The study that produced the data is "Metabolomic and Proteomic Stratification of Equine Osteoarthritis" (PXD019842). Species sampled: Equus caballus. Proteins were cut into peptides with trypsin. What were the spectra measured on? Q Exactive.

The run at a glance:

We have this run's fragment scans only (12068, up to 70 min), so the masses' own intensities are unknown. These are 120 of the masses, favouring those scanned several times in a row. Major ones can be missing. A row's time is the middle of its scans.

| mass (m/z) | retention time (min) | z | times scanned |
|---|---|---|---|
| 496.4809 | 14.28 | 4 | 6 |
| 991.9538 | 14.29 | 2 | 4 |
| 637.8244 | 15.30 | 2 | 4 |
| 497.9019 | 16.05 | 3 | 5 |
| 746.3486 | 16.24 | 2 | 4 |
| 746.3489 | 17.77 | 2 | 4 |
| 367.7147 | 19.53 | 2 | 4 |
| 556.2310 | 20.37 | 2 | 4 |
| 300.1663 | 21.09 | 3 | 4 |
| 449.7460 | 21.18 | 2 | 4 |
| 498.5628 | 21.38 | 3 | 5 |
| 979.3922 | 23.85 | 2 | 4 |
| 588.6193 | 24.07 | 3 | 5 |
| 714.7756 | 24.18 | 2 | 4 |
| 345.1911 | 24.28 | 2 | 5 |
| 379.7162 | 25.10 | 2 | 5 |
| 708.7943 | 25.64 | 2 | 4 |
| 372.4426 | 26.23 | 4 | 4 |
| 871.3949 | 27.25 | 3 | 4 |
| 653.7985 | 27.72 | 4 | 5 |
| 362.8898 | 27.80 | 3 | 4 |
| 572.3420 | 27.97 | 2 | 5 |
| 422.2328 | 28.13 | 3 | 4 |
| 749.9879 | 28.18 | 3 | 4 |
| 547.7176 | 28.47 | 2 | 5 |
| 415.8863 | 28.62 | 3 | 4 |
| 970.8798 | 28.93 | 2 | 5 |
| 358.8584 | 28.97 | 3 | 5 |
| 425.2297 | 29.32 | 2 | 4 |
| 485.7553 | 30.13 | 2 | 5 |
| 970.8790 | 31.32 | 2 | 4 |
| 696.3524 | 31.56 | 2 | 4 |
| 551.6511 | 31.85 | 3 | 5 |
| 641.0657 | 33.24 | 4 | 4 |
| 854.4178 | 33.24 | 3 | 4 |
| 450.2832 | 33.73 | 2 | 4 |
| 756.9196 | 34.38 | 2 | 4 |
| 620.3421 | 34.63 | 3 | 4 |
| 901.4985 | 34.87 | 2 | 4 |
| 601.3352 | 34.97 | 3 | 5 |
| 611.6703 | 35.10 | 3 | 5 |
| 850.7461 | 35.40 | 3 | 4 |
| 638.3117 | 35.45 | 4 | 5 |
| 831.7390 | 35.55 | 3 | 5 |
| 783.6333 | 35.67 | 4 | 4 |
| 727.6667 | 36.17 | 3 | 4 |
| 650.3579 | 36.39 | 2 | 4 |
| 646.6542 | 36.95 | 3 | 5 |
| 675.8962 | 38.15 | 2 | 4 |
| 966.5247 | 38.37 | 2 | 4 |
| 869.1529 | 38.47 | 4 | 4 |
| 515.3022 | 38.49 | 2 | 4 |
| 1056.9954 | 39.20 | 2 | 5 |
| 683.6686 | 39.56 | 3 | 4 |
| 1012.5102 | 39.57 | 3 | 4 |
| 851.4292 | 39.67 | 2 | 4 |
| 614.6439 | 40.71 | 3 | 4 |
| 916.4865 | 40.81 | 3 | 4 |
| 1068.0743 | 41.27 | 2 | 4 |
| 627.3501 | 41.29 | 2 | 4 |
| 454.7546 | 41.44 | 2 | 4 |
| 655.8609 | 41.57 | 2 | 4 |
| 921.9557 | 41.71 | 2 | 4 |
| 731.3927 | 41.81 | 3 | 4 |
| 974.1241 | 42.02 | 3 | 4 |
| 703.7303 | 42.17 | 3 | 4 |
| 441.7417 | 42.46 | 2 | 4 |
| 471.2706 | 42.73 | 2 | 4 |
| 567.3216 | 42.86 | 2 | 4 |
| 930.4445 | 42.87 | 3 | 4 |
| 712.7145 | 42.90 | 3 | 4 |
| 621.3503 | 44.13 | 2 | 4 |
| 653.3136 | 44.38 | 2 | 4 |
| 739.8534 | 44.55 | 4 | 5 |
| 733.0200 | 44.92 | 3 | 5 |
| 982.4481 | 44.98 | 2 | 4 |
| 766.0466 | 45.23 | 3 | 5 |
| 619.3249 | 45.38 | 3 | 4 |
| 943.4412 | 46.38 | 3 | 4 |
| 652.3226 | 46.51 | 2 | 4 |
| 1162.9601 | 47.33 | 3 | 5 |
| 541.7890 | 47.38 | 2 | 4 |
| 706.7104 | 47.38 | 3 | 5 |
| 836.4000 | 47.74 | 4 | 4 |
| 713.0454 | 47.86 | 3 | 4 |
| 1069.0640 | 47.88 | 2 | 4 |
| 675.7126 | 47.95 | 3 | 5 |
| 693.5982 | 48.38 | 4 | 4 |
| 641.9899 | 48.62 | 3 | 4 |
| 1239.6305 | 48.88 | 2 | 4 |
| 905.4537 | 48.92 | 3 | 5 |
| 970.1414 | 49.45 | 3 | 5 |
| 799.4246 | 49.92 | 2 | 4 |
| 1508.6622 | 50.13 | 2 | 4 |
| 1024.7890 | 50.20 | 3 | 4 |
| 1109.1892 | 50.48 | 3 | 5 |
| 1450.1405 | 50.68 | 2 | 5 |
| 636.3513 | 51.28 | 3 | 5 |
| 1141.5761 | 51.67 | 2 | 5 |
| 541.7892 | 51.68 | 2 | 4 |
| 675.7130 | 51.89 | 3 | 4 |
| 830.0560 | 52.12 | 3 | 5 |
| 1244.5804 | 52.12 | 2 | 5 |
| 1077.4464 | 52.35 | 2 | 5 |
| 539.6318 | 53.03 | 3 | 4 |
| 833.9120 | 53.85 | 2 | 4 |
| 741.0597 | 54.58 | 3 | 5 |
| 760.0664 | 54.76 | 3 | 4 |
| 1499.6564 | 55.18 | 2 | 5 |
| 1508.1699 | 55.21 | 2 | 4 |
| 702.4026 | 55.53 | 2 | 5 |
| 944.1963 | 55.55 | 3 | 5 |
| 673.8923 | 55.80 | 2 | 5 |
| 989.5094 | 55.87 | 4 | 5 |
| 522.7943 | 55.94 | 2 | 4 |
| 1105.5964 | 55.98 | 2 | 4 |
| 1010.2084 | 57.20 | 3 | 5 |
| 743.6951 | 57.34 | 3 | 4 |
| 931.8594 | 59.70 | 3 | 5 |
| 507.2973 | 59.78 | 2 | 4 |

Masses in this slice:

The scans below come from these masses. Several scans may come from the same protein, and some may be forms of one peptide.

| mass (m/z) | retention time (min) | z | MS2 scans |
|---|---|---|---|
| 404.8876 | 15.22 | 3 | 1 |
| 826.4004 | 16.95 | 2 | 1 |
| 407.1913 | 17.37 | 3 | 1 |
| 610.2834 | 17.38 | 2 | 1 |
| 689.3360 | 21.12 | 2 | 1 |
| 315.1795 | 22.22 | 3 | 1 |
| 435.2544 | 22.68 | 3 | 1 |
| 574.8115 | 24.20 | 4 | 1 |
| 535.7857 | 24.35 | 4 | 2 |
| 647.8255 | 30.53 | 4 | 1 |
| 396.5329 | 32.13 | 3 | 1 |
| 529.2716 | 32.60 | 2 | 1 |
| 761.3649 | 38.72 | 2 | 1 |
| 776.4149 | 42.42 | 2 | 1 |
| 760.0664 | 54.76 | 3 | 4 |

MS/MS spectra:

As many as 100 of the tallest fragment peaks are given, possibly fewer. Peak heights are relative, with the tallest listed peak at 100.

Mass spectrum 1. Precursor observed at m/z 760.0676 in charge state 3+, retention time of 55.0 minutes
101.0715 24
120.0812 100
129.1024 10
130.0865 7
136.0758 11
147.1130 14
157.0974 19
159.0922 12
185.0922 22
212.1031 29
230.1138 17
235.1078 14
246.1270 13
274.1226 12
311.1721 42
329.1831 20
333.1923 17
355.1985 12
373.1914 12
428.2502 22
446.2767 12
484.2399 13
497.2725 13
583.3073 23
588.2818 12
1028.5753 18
Call: (cam)-ATVVC(cam)LISDFSPSGLEVIWK (confidence 40%)
Fragment assignments:
101.07: a1
120.08: F immonium
129.10: y1-H2O
130.09: y1-NH3
147.11: y1
157.10: int SP-CO
159.09: W immonium
185.09: int SP
212.10: b2-H2O
230.11: b2
235.11: int FS
246.13: int C(cam)L-CO
274.12: int C(cam)L
311.17: b3-H2O
329.18: b3
333.19: y2
355.20: int PSGL
373.19: int VC(cam)L
428.25: b4
446.28: y3
484.24: int PSGLE
583.31: int PSGLEV
588.28: b5
1028.58: y9

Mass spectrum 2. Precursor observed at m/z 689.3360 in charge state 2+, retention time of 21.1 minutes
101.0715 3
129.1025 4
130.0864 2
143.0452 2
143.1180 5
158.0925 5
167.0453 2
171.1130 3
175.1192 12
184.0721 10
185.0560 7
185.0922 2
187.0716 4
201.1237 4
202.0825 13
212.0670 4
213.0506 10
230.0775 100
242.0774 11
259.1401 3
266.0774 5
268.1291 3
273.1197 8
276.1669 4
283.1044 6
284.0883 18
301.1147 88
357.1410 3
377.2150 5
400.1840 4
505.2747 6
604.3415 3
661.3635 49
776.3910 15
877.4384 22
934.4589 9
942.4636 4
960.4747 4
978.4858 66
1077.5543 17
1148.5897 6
Call: NDAVTTDGVQTTR (confidence 99%)
Fragment assignments:
101.07: Q immonium
143.12: int AV-CO
158.09: y1-NH3
171.11: int AV
175.12: y1
187.07: int DA
201.12: int VT
202.08: a2
212.07: b2-H2O
213.05: b2-NH3
230.08: b2
259.14: y2-NH3
273.12: a3
276.17: y2
283.10: b3-H2O
284.09: b3-NH3
301.11: b3
377.22: y3
400.18: b4
505.27: y4
604.34: y5
661.36: y6
776.39: y7
877.44: y8
960.47: y9-H2O
978.49: y9
1077.55: y10
1148.59: y11

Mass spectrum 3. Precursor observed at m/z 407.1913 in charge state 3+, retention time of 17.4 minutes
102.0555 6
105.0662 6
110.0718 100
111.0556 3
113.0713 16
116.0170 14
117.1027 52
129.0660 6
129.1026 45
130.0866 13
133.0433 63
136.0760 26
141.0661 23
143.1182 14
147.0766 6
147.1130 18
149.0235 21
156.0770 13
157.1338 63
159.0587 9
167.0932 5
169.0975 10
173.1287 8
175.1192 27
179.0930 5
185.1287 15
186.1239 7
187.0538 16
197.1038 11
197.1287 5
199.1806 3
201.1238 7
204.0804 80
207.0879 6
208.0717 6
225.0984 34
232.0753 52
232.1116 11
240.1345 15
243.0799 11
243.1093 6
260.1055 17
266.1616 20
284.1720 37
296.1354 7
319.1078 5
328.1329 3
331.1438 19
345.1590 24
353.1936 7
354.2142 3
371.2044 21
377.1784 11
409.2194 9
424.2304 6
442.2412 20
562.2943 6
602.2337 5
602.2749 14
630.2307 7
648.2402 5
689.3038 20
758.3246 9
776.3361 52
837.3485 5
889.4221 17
Call: VC(cam)ALSSC(cam)ASHK (confidence 99%)
Fragment assignments:
110.07: H immonium
129.10: y1-H2O
130.09: y1-NH3
133.04: C(cam) immonium
147.11: y1
232.11: a2
260.11: b2
266.16: y2-H2O
284.17: y2
296.14: int ASH
319.11: int SC(cam)A
331.14: b3
345.16: y6^2+
353.19: y3-H2O
371.20: y3
424.23: y4-H2O
442.24: y4
602.27: y5
689.30: y6
758.32: y7-H2O
776.34: y7
889.42: y8

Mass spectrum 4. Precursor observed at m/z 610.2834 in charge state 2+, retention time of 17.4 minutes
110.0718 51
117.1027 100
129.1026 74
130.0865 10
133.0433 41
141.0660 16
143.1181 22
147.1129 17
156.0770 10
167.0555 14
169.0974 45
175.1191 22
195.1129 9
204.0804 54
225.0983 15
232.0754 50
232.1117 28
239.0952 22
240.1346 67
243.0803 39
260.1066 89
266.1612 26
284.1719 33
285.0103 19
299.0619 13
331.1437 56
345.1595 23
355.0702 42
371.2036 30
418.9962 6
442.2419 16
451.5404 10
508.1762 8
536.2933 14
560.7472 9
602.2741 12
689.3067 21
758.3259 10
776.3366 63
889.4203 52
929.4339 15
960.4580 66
Same neutral mass as scan 3, at another charge and at about the same time. The peaks in common include that scan's y2, y3, y4, y5, y6, y6^2+, y7 and y8.
Call: VC(cam)ALSSC(cam)ASHK (confidence 99%)
Fragment assignments:
110.07: H immonium
129.10: y1-H2O
130.09: y1-NH3
133.04: C(cam) immonium
147.11: y1
204.08: int C(cam)A-CO
225.10: int SH
232.08: int C(cam)A
232.11: a2
260.11: b2
266.16: y2-H2O
284.17: y2
331.14: b3
345.16: y6^2+
371.20: y3
442.24: y4
560.75: y10^2+
602.27: y5
689.31: y6
758.33: y7-H2O
776.34: y7
889.42: y8
960.46: y9

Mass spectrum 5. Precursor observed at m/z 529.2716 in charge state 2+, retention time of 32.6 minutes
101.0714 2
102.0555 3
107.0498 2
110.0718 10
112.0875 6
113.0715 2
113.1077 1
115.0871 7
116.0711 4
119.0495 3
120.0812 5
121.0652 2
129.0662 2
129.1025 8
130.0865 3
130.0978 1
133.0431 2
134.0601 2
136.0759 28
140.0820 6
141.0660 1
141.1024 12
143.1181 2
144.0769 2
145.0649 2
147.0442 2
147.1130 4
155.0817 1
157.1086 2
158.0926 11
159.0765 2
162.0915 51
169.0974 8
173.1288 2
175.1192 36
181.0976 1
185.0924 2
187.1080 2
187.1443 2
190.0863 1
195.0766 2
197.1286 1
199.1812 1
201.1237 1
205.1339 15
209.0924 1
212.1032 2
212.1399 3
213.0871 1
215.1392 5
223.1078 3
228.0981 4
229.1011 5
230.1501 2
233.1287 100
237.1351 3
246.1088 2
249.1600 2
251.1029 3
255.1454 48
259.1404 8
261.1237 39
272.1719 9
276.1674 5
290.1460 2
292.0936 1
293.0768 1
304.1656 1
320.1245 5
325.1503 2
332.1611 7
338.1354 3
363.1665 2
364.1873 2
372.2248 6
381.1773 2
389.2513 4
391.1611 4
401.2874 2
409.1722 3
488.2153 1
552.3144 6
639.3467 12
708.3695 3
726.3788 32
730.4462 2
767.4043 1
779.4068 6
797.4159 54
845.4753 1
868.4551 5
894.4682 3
Call: (+26)-YAASSYLTR (confidence 85%)
Fragment assignments:
112.09: R-NH3 immonium
136.08: Y immonium
141.07: int AS-H2O
157.11: y1-H2O
158.09: y1-NH3
159.08: int AS
162.09: a1
175.12: y1
187.14: int LT-CO
190.09: b1
197.13: int LT-H2O
215.14: int LT
223.11: int SY-CO
228.10: int ASS-H2O
233.13: a2
246.11: int ASS
251.10: int SY
259.14: y2-NH3
261.12: b2
276.17: y2
304.17: a3
320.12: int SSY-H2O
332.16: b3
338.14: int SSY
364.19: int SYL
372.22: y3-NH3
389.25: y3
409.17: int ASSY
488.22: b5-H2O
552.31: y4
639.35: y5
708.37: y6-H2O
726.38: y6
779.41: y7-H2O
797.42: y7
868.46: y8

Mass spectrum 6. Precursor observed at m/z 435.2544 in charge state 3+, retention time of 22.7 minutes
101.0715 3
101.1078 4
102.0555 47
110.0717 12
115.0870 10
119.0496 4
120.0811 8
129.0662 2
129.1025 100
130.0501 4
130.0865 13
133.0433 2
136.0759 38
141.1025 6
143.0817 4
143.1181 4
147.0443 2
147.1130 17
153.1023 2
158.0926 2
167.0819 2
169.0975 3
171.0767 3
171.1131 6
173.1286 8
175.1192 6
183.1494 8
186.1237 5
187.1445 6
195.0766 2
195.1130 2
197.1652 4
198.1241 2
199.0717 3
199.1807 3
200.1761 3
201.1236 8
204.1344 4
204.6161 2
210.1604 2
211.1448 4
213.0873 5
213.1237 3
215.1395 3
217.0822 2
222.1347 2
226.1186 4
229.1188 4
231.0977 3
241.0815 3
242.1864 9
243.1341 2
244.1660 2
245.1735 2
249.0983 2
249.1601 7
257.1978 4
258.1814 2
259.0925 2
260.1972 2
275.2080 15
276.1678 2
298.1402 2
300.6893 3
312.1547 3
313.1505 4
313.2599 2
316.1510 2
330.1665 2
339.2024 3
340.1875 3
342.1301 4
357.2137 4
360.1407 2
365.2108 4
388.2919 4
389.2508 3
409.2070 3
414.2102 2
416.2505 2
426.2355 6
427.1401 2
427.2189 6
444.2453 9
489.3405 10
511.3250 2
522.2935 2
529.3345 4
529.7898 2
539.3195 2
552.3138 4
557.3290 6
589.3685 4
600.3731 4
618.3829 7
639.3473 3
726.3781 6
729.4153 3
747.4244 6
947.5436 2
Call: KVESLEETLKK (confidence 99%)
Fragment assignments:
101.11: a1
102.06: E immonium
129.10: y1-H2O
130.09: y1-NH3
147.11: y1
200.18: a2
210.16: b2-H2O
211.14: b2-NH3
245.17: y4^2+
257.20: y2-H2O
258.18: y2-NH3
275.21: y2
298.14: int VES-H2O
300.69: y5-H2O^2+
312.15: int ESL-H2O
316.15: int VES
330.17: int ESL
339.20: b3-H2O
340.19: b3-NH3
342.13: int EET-H2O
357.21: b3
360.14: int EET
365.21: y6-H2O^2+
388.29: y3
416.25: a4
426.24: b4-H2O
427.22: b4-NH3
444.25: b4
489.34: y4
529.33: a5
529.79: y9-H2O^2+
539.32: b5-H2O
557.33: b5
600.37: y5-H2O
618.38: y5
729.42: y6-H2O
747.42: y6
947.54: y8

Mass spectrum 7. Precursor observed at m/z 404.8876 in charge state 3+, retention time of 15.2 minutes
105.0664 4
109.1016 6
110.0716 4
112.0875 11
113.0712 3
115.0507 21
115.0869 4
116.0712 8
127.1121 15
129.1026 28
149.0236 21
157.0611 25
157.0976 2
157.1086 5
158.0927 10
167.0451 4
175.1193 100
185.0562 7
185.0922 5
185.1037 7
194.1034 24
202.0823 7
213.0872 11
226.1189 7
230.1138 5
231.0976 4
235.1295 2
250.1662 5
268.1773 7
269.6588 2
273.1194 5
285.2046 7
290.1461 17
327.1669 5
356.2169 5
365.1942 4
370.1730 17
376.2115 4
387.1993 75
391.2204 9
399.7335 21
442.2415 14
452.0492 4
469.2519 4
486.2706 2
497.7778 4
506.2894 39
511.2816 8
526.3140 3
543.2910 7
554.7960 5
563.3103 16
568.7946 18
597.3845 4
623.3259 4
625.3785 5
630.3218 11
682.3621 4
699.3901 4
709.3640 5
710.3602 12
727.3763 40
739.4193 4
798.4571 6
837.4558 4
Call: SNKRPSGVPDR (confidence 99%)
Fragment assignments:
112.09: R-NH3 immonium
129.10: int GV-CO
157.10: int GV
157.11: y1-H2O
158.09: y1-NH3
175.12: y1
185.06: b2-NH3
185.09: int PS
194.10: y3^2+
202.08: b2
213.09: int PD
235.13: b4-NH3^2+
273.12: y2-NH3
285.20: int KR
290.15: y2
370.17: y3-NH3
387.20: y3
442.24: y8^2+
469.25: b4-NH3
497.78: y9-NH3^2+
506.29: y9^2+
543.29: y5
554.80: y10-NH3^2+
563.31: y10^2+
630.32: y6
710.36: b7-NH3

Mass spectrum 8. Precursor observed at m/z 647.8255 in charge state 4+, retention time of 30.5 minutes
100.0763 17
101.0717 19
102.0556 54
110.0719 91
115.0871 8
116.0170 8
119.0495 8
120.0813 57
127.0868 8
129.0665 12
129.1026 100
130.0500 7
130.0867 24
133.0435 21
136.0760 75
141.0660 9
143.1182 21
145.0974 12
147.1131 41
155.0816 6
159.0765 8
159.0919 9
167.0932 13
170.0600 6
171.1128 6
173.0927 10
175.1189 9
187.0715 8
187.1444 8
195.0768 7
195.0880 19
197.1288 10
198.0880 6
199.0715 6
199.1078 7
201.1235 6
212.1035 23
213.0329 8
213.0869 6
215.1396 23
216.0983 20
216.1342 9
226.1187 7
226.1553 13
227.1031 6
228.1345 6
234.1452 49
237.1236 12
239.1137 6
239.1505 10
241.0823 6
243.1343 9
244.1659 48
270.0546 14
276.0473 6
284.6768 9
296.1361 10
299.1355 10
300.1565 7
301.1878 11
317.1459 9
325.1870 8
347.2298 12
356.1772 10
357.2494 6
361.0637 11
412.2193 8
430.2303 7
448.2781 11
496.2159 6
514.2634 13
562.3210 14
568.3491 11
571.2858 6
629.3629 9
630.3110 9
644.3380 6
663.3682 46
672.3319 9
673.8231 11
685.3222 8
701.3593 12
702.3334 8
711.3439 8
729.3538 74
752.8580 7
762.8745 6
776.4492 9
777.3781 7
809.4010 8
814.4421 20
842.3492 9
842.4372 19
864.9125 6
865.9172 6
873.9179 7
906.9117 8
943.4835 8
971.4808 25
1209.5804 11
Call: VREEGTGLELTGHGSC(cam)EITNTLSK (confidence 99%)
Fragment assignments:
102.06: E immonium
110.07: H immonium
129.10: y1-H2O
130.09: y1-NH3
133.04: C(cam) immonium
147.11: y1
198.09: int GTG-H2O
216.10: int GTG
216.13: y2-H2O
234.15: y2
239.15: b2-NH3
296.14: int TGH
299.14: int TNT-H2O
300.16: int GLE
317.15: int TNT
347.23: y3
356.18: b7-H2O^2+
430.23: int ITNT
448.28: y4
514.26: b4
562.32: y5
571.29: b5
644.34: a6
663.37: y6
672.33: b6
673.82: y12^2+
701.36: a7
702.33: y13^2+
711.34: b7-H2O
729.35: b7
752.86: y14^2+
776.45: y7
809.40: y15^2+
814.44: a8
842.44: b8
864.91: y16-H2O^2+
873.92: y16^2+
906.91: b17^2+
943.48: a9
971.48: b9
1209.58: y11

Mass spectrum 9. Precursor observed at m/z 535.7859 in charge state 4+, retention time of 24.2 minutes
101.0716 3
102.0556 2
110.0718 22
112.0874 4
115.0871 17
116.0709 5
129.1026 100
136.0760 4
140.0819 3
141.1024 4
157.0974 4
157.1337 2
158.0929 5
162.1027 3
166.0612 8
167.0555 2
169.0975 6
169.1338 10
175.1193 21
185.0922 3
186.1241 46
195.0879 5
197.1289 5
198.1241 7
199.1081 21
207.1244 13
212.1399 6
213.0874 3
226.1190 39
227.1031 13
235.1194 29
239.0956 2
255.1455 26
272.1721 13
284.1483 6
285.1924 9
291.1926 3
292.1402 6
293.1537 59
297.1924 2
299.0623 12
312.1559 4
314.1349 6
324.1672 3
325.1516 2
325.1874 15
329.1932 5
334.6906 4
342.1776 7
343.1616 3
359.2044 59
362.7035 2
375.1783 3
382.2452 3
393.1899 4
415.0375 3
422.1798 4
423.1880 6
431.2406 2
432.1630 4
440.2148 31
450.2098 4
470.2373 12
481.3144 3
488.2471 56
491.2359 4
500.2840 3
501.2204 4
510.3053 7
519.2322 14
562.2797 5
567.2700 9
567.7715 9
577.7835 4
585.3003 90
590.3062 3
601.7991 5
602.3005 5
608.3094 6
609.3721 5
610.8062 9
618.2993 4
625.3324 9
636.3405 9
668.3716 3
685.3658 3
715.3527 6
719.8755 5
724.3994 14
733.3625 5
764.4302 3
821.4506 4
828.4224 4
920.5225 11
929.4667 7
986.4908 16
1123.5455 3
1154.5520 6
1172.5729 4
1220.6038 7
Call: VGKPQVDPVPHGTGSVPESPR (confidence 99%)
Fragment assignments:
101.07: Q immonium
102.06: E immonium
110.07: H immonium
112.09: R-NH3 immonium
129.10: a2
157.10: b2
158.09: y1-NH3
169.13: int PV-CO
175.12: y1
185.09: int SP
186.12: int GK
195.09: int HG
197.13: int PV
198.12: int PQ-CO
199.11: int PE-CO
207.12: int PH-CO
213.09: int DP
226.12: int PQ
227.10: int PE
235.12: int PH
255.15: y2-NH3
272.17: y2
284.15: y5-H2O^2+
285.19: b3
292.14: int PHG
293.15: y5^2+
312.16: int VDP
314.13: int PES
325.19: int PQV
342.18: y3-NH3
343.16: int QVD
359.20: y3
362.70: b7^2+
382.25: b4
393.19: int PHGT
431.24: int PVPH
440.21: int PQVD
450.21: int PHGTG
470.24: y4-H2O
488.25: y4
500.28: b10-H2O^2+
510.31: b5
562.28: y11^2+
585.30: y5
601.80: y12-H2O^2+
602.30: y12-H2O^2+ 13C
609.37: b6
610.81: y12^2+
636.34: int PQVDPV
685.37: b14^2+
719.88: b15-H2O^2+
724.40: b7
821.45: b8
828.42: y8
920.52: b9
929.47: y9
986.49: y10
1123.55: y11
1220.60: y12

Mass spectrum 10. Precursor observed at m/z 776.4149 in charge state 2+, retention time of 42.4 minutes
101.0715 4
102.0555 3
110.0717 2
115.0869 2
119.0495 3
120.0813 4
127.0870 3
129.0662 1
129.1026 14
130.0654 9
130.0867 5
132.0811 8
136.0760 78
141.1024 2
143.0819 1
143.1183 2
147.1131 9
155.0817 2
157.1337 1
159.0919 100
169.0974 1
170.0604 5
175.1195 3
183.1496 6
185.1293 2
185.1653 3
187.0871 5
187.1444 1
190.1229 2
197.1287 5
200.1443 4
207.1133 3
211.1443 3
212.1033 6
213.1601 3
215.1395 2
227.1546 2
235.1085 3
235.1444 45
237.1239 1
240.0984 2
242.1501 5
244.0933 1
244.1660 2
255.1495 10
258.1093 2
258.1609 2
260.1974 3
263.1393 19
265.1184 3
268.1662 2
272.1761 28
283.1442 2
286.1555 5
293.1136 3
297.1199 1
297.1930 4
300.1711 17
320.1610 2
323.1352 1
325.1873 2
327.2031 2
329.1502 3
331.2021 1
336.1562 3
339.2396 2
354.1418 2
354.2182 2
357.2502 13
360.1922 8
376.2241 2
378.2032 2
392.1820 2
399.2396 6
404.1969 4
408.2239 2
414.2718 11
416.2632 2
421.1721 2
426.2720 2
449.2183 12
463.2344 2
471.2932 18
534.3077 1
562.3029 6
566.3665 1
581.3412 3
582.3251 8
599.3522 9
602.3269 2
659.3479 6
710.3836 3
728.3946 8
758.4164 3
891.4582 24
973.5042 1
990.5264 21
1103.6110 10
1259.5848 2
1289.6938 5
Call: YVWLVYEQGGPLK (confidence 99%)
Fragment assignments:
101.07: Q immonium
102.06: E immonium
127.09: int GP-CO
129.10: y1-H2O
130.09: y1-NH3
136.08: Y immonium
147.11: y1
155.08: int GP
159.09: W immonium
183.15: int PL-CO
185.17: int LV-CO
211.14: int PL
212.10: int GGP
213.16: int LV
235.14: a2
240.10: int EQ-H2O
258.11: int EQ
258.16: int VW-CO
260.20: y2
263.14: b2
265.12: int YE-CO
268.17: int GPL
272.18: int WL-CO
286.16: int VW
293.11: int YE
300.17: int WL
325.19: int GGPL
339.24: y3-H2O
357.25: y3
376.22: int LVY
392.18: int VYE
399.24: int VWL
414.27: y4
421.17: int YEQ
449.22: b3
471.29: y5
534.31: a4
562.30: b4
582.33: y6-NH3
599.35: y6
710.38: y7-H2O
728.39: y7
891.46: y8
973.50: y9-NH3
990.53: y9
1103.61: y10
1289.69: y11
Another precursor seems to contribute: AAVLALWDKVNEEEVGGEALGR [z=3] - b2 143.08, y1 175.12, b3 242.15, y4 416.26, b5 426.27, y6 602.33, y7 659.35, y8 758.42, y12 1259.58

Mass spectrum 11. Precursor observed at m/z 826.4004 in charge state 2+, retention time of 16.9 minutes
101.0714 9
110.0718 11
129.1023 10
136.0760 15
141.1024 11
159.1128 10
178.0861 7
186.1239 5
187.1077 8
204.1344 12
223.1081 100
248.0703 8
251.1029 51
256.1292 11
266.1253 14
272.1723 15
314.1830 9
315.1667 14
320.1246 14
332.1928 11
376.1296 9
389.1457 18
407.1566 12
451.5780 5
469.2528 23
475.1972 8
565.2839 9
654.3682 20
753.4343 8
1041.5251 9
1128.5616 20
Call: SYSSVSC(cam)QVK(cam)HQGK (confidence 70%)
Fragment assignments:
101.07: Q immonium
110.07: H immonium
129.10: y1-H2O
136.08: Y immonium
186.12: y2-H2O
187.11: y2-NH3
204.13: y2
223.11: a2
248.07: int SC(cam)
251.10: b2
266.13: int HQ
314.18: y3-H2O
315.17: y3-NH3
320.12: b3-H2O
332.19: y3
376.13: int SC(cam)Q
407.16: b4-H2O
469.25: y4
475.20: int VSC(cam)Q
654.37: y5
753.43: y6
1041.53: y8
1128.56: y9

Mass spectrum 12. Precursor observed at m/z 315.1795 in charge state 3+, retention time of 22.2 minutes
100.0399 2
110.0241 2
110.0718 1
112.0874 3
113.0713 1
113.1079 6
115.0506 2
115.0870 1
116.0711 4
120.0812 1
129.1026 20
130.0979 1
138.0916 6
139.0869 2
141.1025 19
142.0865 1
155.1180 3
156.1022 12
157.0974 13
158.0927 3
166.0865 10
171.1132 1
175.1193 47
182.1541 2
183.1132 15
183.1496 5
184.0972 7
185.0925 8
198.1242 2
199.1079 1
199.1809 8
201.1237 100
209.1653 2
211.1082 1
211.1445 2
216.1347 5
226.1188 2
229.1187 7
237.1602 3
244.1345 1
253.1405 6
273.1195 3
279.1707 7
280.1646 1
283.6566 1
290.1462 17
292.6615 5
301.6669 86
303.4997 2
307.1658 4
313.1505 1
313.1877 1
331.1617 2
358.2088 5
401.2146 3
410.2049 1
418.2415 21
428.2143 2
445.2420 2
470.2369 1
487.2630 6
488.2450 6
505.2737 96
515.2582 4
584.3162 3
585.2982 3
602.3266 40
Call: DLLPSKDR (confidence 99%)
Fragment assignments:
112.09: R-NH3 immonium
157.10: int PS-CO
158.09: y1-NH3
175.12: y1
183.15: int LP-CO
185.09: int PS
198.12: int SK-H2O
201.12: a2
211.11: b2-H2O
211.14: int LP
216.13: int SK
229.12: b2
244.13: y4-H2O^2+
253.14: y4^2+
273.12: y2-NH3
290.15: y2
292.66: y5-H2O^2+
301.67: y5^2+
313.15: int SKD-H2O
313.19: int PSK
331.16: int SKD
358.21: y6^2+
401.21: y3-NH3
418.24: y3
428.21: int PSKD
487.26: y4-H2O
488.25: y4-NH3
505.27: y4
584.32: y5-H2O
585.30: y5-NH3
602.33: y5

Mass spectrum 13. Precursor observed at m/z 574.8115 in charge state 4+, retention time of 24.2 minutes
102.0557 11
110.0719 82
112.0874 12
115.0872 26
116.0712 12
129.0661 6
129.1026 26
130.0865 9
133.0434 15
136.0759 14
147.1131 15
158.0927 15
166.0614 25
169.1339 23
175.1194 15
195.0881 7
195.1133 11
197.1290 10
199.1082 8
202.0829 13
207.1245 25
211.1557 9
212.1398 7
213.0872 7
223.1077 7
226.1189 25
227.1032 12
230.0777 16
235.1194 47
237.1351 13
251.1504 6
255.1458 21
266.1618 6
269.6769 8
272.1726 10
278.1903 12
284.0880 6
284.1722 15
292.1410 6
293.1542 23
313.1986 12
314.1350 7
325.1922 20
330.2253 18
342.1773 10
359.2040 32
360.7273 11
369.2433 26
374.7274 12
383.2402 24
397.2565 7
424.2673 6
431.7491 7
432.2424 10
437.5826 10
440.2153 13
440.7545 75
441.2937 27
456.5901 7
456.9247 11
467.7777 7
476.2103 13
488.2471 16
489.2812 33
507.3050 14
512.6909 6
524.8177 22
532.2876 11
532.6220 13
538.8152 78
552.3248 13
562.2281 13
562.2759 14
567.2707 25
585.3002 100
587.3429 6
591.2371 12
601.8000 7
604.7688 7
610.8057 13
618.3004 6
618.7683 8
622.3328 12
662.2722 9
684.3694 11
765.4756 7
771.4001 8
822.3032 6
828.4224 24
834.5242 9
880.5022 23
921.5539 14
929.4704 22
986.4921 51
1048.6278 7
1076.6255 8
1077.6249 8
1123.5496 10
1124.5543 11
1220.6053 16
Relative to scan 9, this peptide measures about 156.10 Da heavier. Shared peaks include scan 9's y5^2+, y8, y9, y10, y11, y11^2+, y12 and y12^2+. Shifted by that mass, divided by the ion's charge: scan 9's b2 to 313.20 (b3 here), b3 to 441.29 (b4 here), b6 to 765.48 (b7 here), b7 to 880.50 (b8 here), b7^2+ to 440.75 (b8^2+ here).
Call: RVGKPQVDPVPHGTGSVPESPR (confidence 99%)
Fragment assignments:
102.06: E immonium
110.07: H immonium
112.09: R-NH3 immonium
158.09: y1-NH3
169.13: int PV-CO
175.12: y1
195.09: int HG
197.13: int PV
199.11: int PE-CO
207.12: int PH-CO
213.09: int DP
226.12: int PQ
227.10: int PE
235.12: int PH
255.15: y2-NH3
269.68: b5^2+
272.17: y2
292.14: int PHG
293.15: y5^2+
313.20: b3
314.14: int PES
325.19: b6-NH3^2+
342.18: y3-NH3
359.20: y3
374.73: b7-NH3^2+
383.24: b7^2+
424.27: b4-NH3
431.75: b8-H2O^2+
432.24: b8-NH3^2+
437.58: b12^3+
440.22: int PQVD
440.75: b8^2+
441.29: b4
456.59: b13^3+
456.92: b13^3+ 13C
488.25: y4
489.28: b9^2+
538.82: b10^2+
562.28: y11^2+
585.30: y5
587.34: b11^2+
601.80: y12-H2O^2+
610.81: y12^2+
684.37: y6
765.48: b7
771.40: y7
828.42: y8
880.50: b8
929.47: y9
986.49: y10
1048.63: a10
1076.63: b10
1077.62: b10 13C
1123.55: y11
1124.55: y11 13C
1220.61: y12

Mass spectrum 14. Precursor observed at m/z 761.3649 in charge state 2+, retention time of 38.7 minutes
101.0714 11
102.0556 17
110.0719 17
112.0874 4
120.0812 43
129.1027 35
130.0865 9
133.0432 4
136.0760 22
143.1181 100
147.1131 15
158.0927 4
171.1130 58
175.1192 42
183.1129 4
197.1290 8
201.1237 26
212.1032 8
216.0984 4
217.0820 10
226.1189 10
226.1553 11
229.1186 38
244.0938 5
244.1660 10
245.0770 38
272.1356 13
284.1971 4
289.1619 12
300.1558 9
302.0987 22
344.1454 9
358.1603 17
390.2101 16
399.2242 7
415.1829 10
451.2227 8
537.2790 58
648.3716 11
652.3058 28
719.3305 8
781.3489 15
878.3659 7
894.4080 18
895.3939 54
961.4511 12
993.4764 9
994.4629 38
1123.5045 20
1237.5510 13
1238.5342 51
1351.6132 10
Call: GLIDEVNQ(deam)DFTNR (confidence 98%)
Fragment assignments:
102.06: E immonium
112.09: R-NH3 immonium
120.08: F immonium
143.12: a2
158.09: y1-NH3
171.11: b2
175.12: y1
201.12: int ID-CO
216.10: int TN
217.08: int DE-CO
229.12: int ID
244.09: int NQ(deam)
245.08: int DE
272.14: y2-NH3
284.20: b3
289.16: y2
344.15: int DEV
358.16: int IDE
390.21: y3
399.22: b4
537.28: y4
652.31: y5
781.35: y6
878.37: y7-NH3
895.39: y7
994.46: y8
1123.50: y9
1238.53: y10
1351.61: y11

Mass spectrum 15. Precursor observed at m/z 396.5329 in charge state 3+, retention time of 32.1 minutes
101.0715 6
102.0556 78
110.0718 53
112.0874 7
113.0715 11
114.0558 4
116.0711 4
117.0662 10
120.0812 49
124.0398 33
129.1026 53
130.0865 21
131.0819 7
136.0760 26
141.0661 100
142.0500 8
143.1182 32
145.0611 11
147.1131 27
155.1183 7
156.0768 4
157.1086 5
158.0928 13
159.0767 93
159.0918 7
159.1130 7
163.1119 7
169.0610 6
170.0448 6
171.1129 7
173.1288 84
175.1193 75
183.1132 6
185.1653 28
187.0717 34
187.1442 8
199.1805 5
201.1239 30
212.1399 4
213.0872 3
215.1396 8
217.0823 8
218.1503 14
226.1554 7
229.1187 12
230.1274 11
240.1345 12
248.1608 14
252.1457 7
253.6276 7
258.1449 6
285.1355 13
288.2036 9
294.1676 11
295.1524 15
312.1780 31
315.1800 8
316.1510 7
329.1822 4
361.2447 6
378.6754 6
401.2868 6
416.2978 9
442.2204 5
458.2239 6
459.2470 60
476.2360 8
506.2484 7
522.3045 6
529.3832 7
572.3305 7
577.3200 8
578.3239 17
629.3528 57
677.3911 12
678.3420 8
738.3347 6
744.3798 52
Call: GEGSLDGLFHR (confidence 99%)
Fragment assignments:
102.06: E immonium
110.07: H immonium
112.09: R-NH3 immonium
120.08: F immonium
157.11: y1-H2O
158.09: y1-NH3
159.08: a2
169.06: b2-H2O
175.12: y1
187.07: b2
230.13: y3^2+
240.13: int GSL-H2O
258.14: int GSL
294.17: y2-H2O
295.15: y2-NH3
312.18: y2
315.18: y5^2+
316.15: int SLD
442.22: y3-NH3
459.25: y3
572.33: y4
629.35: y5
744.38: y6

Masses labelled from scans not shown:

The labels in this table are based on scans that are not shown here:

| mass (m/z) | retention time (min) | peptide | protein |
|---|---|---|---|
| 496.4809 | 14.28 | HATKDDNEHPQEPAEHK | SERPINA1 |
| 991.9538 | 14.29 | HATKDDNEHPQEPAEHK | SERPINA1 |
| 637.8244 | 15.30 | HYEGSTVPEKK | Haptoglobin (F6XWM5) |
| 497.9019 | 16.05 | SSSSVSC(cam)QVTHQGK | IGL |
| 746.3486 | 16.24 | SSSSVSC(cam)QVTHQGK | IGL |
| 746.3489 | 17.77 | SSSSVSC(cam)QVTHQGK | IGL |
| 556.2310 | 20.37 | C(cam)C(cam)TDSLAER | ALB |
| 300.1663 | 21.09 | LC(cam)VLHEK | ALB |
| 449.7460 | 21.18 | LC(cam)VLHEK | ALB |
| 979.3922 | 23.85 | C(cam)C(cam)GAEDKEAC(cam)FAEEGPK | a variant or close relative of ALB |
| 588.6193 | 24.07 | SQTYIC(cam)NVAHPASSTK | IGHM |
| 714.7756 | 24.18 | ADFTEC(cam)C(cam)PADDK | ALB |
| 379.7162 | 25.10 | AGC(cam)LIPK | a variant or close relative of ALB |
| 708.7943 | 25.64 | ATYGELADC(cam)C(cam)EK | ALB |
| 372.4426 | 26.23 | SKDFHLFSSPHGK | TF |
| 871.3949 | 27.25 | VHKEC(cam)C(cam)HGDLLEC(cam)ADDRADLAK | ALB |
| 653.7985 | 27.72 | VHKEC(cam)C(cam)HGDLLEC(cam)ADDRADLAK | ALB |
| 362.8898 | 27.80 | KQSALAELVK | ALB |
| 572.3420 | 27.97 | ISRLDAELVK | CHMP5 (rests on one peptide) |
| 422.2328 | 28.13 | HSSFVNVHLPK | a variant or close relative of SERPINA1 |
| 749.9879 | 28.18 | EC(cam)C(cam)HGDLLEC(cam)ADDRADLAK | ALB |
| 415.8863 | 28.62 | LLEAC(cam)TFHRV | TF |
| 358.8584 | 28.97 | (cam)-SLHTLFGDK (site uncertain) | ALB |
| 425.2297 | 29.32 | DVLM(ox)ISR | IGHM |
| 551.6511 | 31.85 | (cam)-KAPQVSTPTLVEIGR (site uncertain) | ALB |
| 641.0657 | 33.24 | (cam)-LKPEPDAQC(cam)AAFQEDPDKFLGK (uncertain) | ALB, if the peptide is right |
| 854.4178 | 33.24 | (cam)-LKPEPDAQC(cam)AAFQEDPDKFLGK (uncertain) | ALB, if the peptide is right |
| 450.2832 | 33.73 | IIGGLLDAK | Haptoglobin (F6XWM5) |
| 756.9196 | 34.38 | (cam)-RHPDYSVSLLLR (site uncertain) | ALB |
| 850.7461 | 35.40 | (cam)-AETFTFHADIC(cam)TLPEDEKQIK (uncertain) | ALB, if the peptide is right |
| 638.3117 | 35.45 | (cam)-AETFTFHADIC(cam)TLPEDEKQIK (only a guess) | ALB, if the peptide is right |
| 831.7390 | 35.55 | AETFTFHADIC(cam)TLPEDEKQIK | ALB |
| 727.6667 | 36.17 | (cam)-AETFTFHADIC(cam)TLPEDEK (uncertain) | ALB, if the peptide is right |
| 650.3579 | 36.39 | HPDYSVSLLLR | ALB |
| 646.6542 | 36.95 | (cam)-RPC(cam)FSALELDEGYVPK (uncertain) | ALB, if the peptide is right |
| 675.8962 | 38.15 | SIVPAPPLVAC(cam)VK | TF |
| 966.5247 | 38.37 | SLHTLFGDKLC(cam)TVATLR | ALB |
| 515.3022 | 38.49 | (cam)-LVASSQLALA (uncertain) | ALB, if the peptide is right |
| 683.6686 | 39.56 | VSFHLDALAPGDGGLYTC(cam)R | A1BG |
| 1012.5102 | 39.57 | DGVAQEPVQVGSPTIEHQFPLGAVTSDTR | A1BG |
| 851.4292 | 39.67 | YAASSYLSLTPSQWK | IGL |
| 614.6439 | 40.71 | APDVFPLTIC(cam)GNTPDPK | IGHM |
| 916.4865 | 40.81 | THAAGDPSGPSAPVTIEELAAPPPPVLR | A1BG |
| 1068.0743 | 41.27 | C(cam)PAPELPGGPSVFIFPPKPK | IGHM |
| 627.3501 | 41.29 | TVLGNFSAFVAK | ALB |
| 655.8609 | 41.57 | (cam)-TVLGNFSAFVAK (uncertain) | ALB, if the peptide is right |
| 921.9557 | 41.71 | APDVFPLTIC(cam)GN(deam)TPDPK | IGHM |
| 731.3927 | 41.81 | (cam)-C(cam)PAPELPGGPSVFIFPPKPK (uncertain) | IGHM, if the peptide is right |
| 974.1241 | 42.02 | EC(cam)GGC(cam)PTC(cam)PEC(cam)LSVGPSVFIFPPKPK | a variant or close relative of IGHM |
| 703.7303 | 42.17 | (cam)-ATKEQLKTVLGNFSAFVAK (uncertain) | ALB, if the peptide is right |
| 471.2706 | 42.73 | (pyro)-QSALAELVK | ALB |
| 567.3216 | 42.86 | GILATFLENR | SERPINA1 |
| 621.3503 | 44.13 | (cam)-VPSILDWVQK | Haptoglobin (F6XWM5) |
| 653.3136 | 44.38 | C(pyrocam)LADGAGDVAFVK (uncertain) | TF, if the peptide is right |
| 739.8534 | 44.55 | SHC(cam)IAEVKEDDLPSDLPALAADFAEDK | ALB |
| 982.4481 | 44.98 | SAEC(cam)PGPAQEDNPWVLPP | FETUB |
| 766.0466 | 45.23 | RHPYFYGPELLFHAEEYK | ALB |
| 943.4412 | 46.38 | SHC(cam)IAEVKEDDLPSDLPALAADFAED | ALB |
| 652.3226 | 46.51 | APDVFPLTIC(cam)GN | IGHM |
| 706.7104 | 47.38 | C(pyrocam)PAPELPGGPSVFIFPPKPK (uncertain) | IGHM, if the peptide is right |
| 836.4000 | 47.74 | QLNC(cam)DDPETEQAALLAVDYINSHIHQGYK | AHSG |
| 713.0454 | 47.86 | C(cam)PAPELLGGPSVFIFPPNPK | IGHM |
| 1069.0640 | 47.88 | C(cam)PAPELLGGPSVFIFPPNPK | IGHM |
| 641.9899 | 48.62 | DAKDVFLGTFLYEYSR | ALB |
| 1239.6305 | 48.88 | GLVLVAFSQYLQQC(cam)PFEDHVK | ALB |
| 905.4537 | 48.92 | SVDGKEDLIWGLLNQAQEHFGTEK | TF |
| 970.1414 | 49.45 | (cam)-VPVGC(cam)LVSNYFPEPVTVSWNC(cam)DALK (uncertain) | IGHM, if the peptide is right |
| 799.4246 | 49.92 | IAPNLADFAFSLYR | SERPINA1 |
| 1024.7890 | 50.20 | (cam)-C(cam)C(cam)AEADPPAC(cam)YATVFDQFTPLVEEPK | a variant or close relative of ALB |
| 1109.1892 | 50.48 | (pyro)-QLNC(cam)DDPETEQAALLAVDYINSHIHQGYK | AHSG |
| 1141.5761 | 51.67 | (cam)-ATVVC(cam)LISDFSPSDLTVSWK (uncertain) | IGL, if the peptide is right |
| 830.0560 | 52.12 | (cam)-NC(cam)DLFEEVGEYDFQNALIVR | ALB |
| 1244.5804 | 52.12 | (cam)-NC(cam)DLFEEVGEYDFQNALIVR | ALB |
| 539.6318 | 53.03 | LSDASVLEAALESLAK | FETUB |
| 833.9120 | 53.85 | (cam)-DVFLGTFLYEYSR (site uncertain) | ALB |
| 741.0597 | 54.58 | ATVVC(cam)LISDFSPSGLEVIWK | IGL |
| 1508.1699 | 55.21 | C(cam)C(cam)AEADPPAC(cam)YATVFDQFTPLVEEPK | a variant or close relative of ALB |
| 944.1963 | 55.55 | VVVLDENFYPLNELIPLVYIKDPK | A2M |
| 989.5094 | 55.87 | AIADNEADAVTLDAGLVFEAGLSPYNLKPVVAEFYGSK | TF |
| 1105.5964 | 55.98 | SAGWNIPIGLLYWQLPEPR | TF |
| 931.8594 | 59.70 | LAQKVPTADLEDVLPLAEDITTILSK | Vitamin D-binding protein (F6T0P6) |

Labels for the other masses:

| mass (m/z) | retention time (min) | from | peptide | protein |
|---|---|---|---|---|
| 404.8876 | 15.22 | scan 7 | SNKRPSGVPDR | IGL |
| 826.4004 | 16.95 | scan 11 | SYSSVSC(cam)QVK(cam)HQGK (uncertain) | IGL, if the peptide is right |
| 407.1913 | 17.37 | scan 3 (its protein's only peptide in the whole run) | VC(cam)ALSSC(cam)ASHK | AKR1B1 (rests on one peptide) |
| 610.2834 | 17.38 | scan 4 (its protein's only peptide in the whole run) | VC(cam)ALSSC(cam)ASHK | AKR1B1 (rests on one peptide) |
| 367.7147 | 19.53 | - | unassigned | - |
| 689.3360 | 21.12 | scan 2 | NDAVTTDGVQTTR | IGL |
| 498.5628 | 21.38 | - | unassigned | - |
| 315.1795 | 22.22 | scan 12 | DLLPSKDR | FGA |
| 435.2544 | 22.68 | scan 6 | KVESLEETLKK | PTGR1 |
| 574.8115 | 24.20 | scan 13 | RVGKPQVDPVPHGTGSVPESPR | FGA |
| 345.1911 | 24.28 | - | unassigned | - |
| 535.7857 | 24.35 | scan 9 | VGKPQVDPVPHGTGSVPESPR | FGA |
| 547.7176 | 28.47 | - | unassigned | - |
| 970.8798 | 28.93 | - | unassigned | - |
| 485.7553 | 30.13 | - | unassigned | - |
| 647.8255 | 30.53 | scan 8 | VREEGTGLELTGHGSC(cam)EITNTLSK | Pregnancy zone protein (F6REX3) |
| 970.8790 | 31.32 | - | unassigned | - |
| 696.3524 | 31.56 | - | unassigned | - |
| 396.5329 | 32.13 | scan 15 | GEGSLDGLFHR | FGA |
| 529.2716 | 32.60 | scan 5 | (+26)-YAASSYLTR | IGL |
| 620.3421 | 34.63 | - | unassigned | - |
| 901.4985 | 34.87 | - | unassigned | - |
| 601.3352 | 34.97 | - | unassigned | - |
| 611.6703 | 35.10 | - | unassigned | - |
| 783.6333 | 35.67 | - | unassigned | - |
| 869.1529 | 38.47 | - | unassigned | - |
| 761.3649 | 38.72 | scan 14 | GLIDEVNQ(deam)DFTNR | FGA |
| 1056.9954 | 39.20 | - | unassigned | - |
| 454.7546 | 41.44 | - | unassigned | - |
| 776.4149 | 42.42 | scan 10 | YVWLVYEQGGPLK | PEBP1 |
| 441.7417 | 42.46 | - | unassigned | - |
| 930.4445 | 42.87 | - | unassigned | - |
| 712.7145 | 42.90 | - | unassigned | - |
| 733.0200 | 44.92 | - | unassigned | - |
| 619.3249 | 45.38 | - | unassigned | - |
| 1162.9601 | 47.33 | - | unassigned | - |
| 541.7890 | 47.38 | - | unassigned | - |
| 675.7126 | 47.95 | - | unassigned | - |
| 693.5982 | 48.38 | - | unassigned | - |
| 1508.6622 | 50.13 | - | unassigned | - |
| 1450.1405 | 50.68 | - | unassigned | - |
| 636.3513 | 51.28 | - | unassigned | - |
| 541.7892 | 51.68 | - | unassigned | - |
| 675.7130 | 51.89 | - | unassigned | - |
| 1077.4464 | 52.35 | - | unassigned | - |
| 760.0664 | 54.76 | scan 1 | (cam)-ATVVC(cam)LISDFSPSGLEVIWK (only a guess) | IGL, if the peptide is right |
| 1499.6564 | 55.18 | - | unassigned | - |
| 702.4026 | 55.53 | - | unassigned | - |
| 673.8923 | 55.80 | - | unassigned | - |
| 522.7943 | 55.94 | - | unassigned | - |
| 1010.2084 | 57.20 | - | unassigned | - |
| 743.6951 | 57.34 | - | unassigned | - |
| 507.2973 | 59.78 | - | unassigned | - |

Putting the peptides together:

- Scans 2 and 5: 2 peptides of Immmunoglobulin lambda light chain variable region (IGL, A0A0A1E406). These scans cover residues 174-186 and 195-203 of its 224 residues. Scans 1 and 11 may belong here too.
- Scans 9, 12, 13, 14 and 15: 5 peptides of Fibrinogen alpha chain (FGA, A0A3Q2HTG2). These scans cover residues 69-81, 208-215, 263-284 and 611-621 of its 733 residues.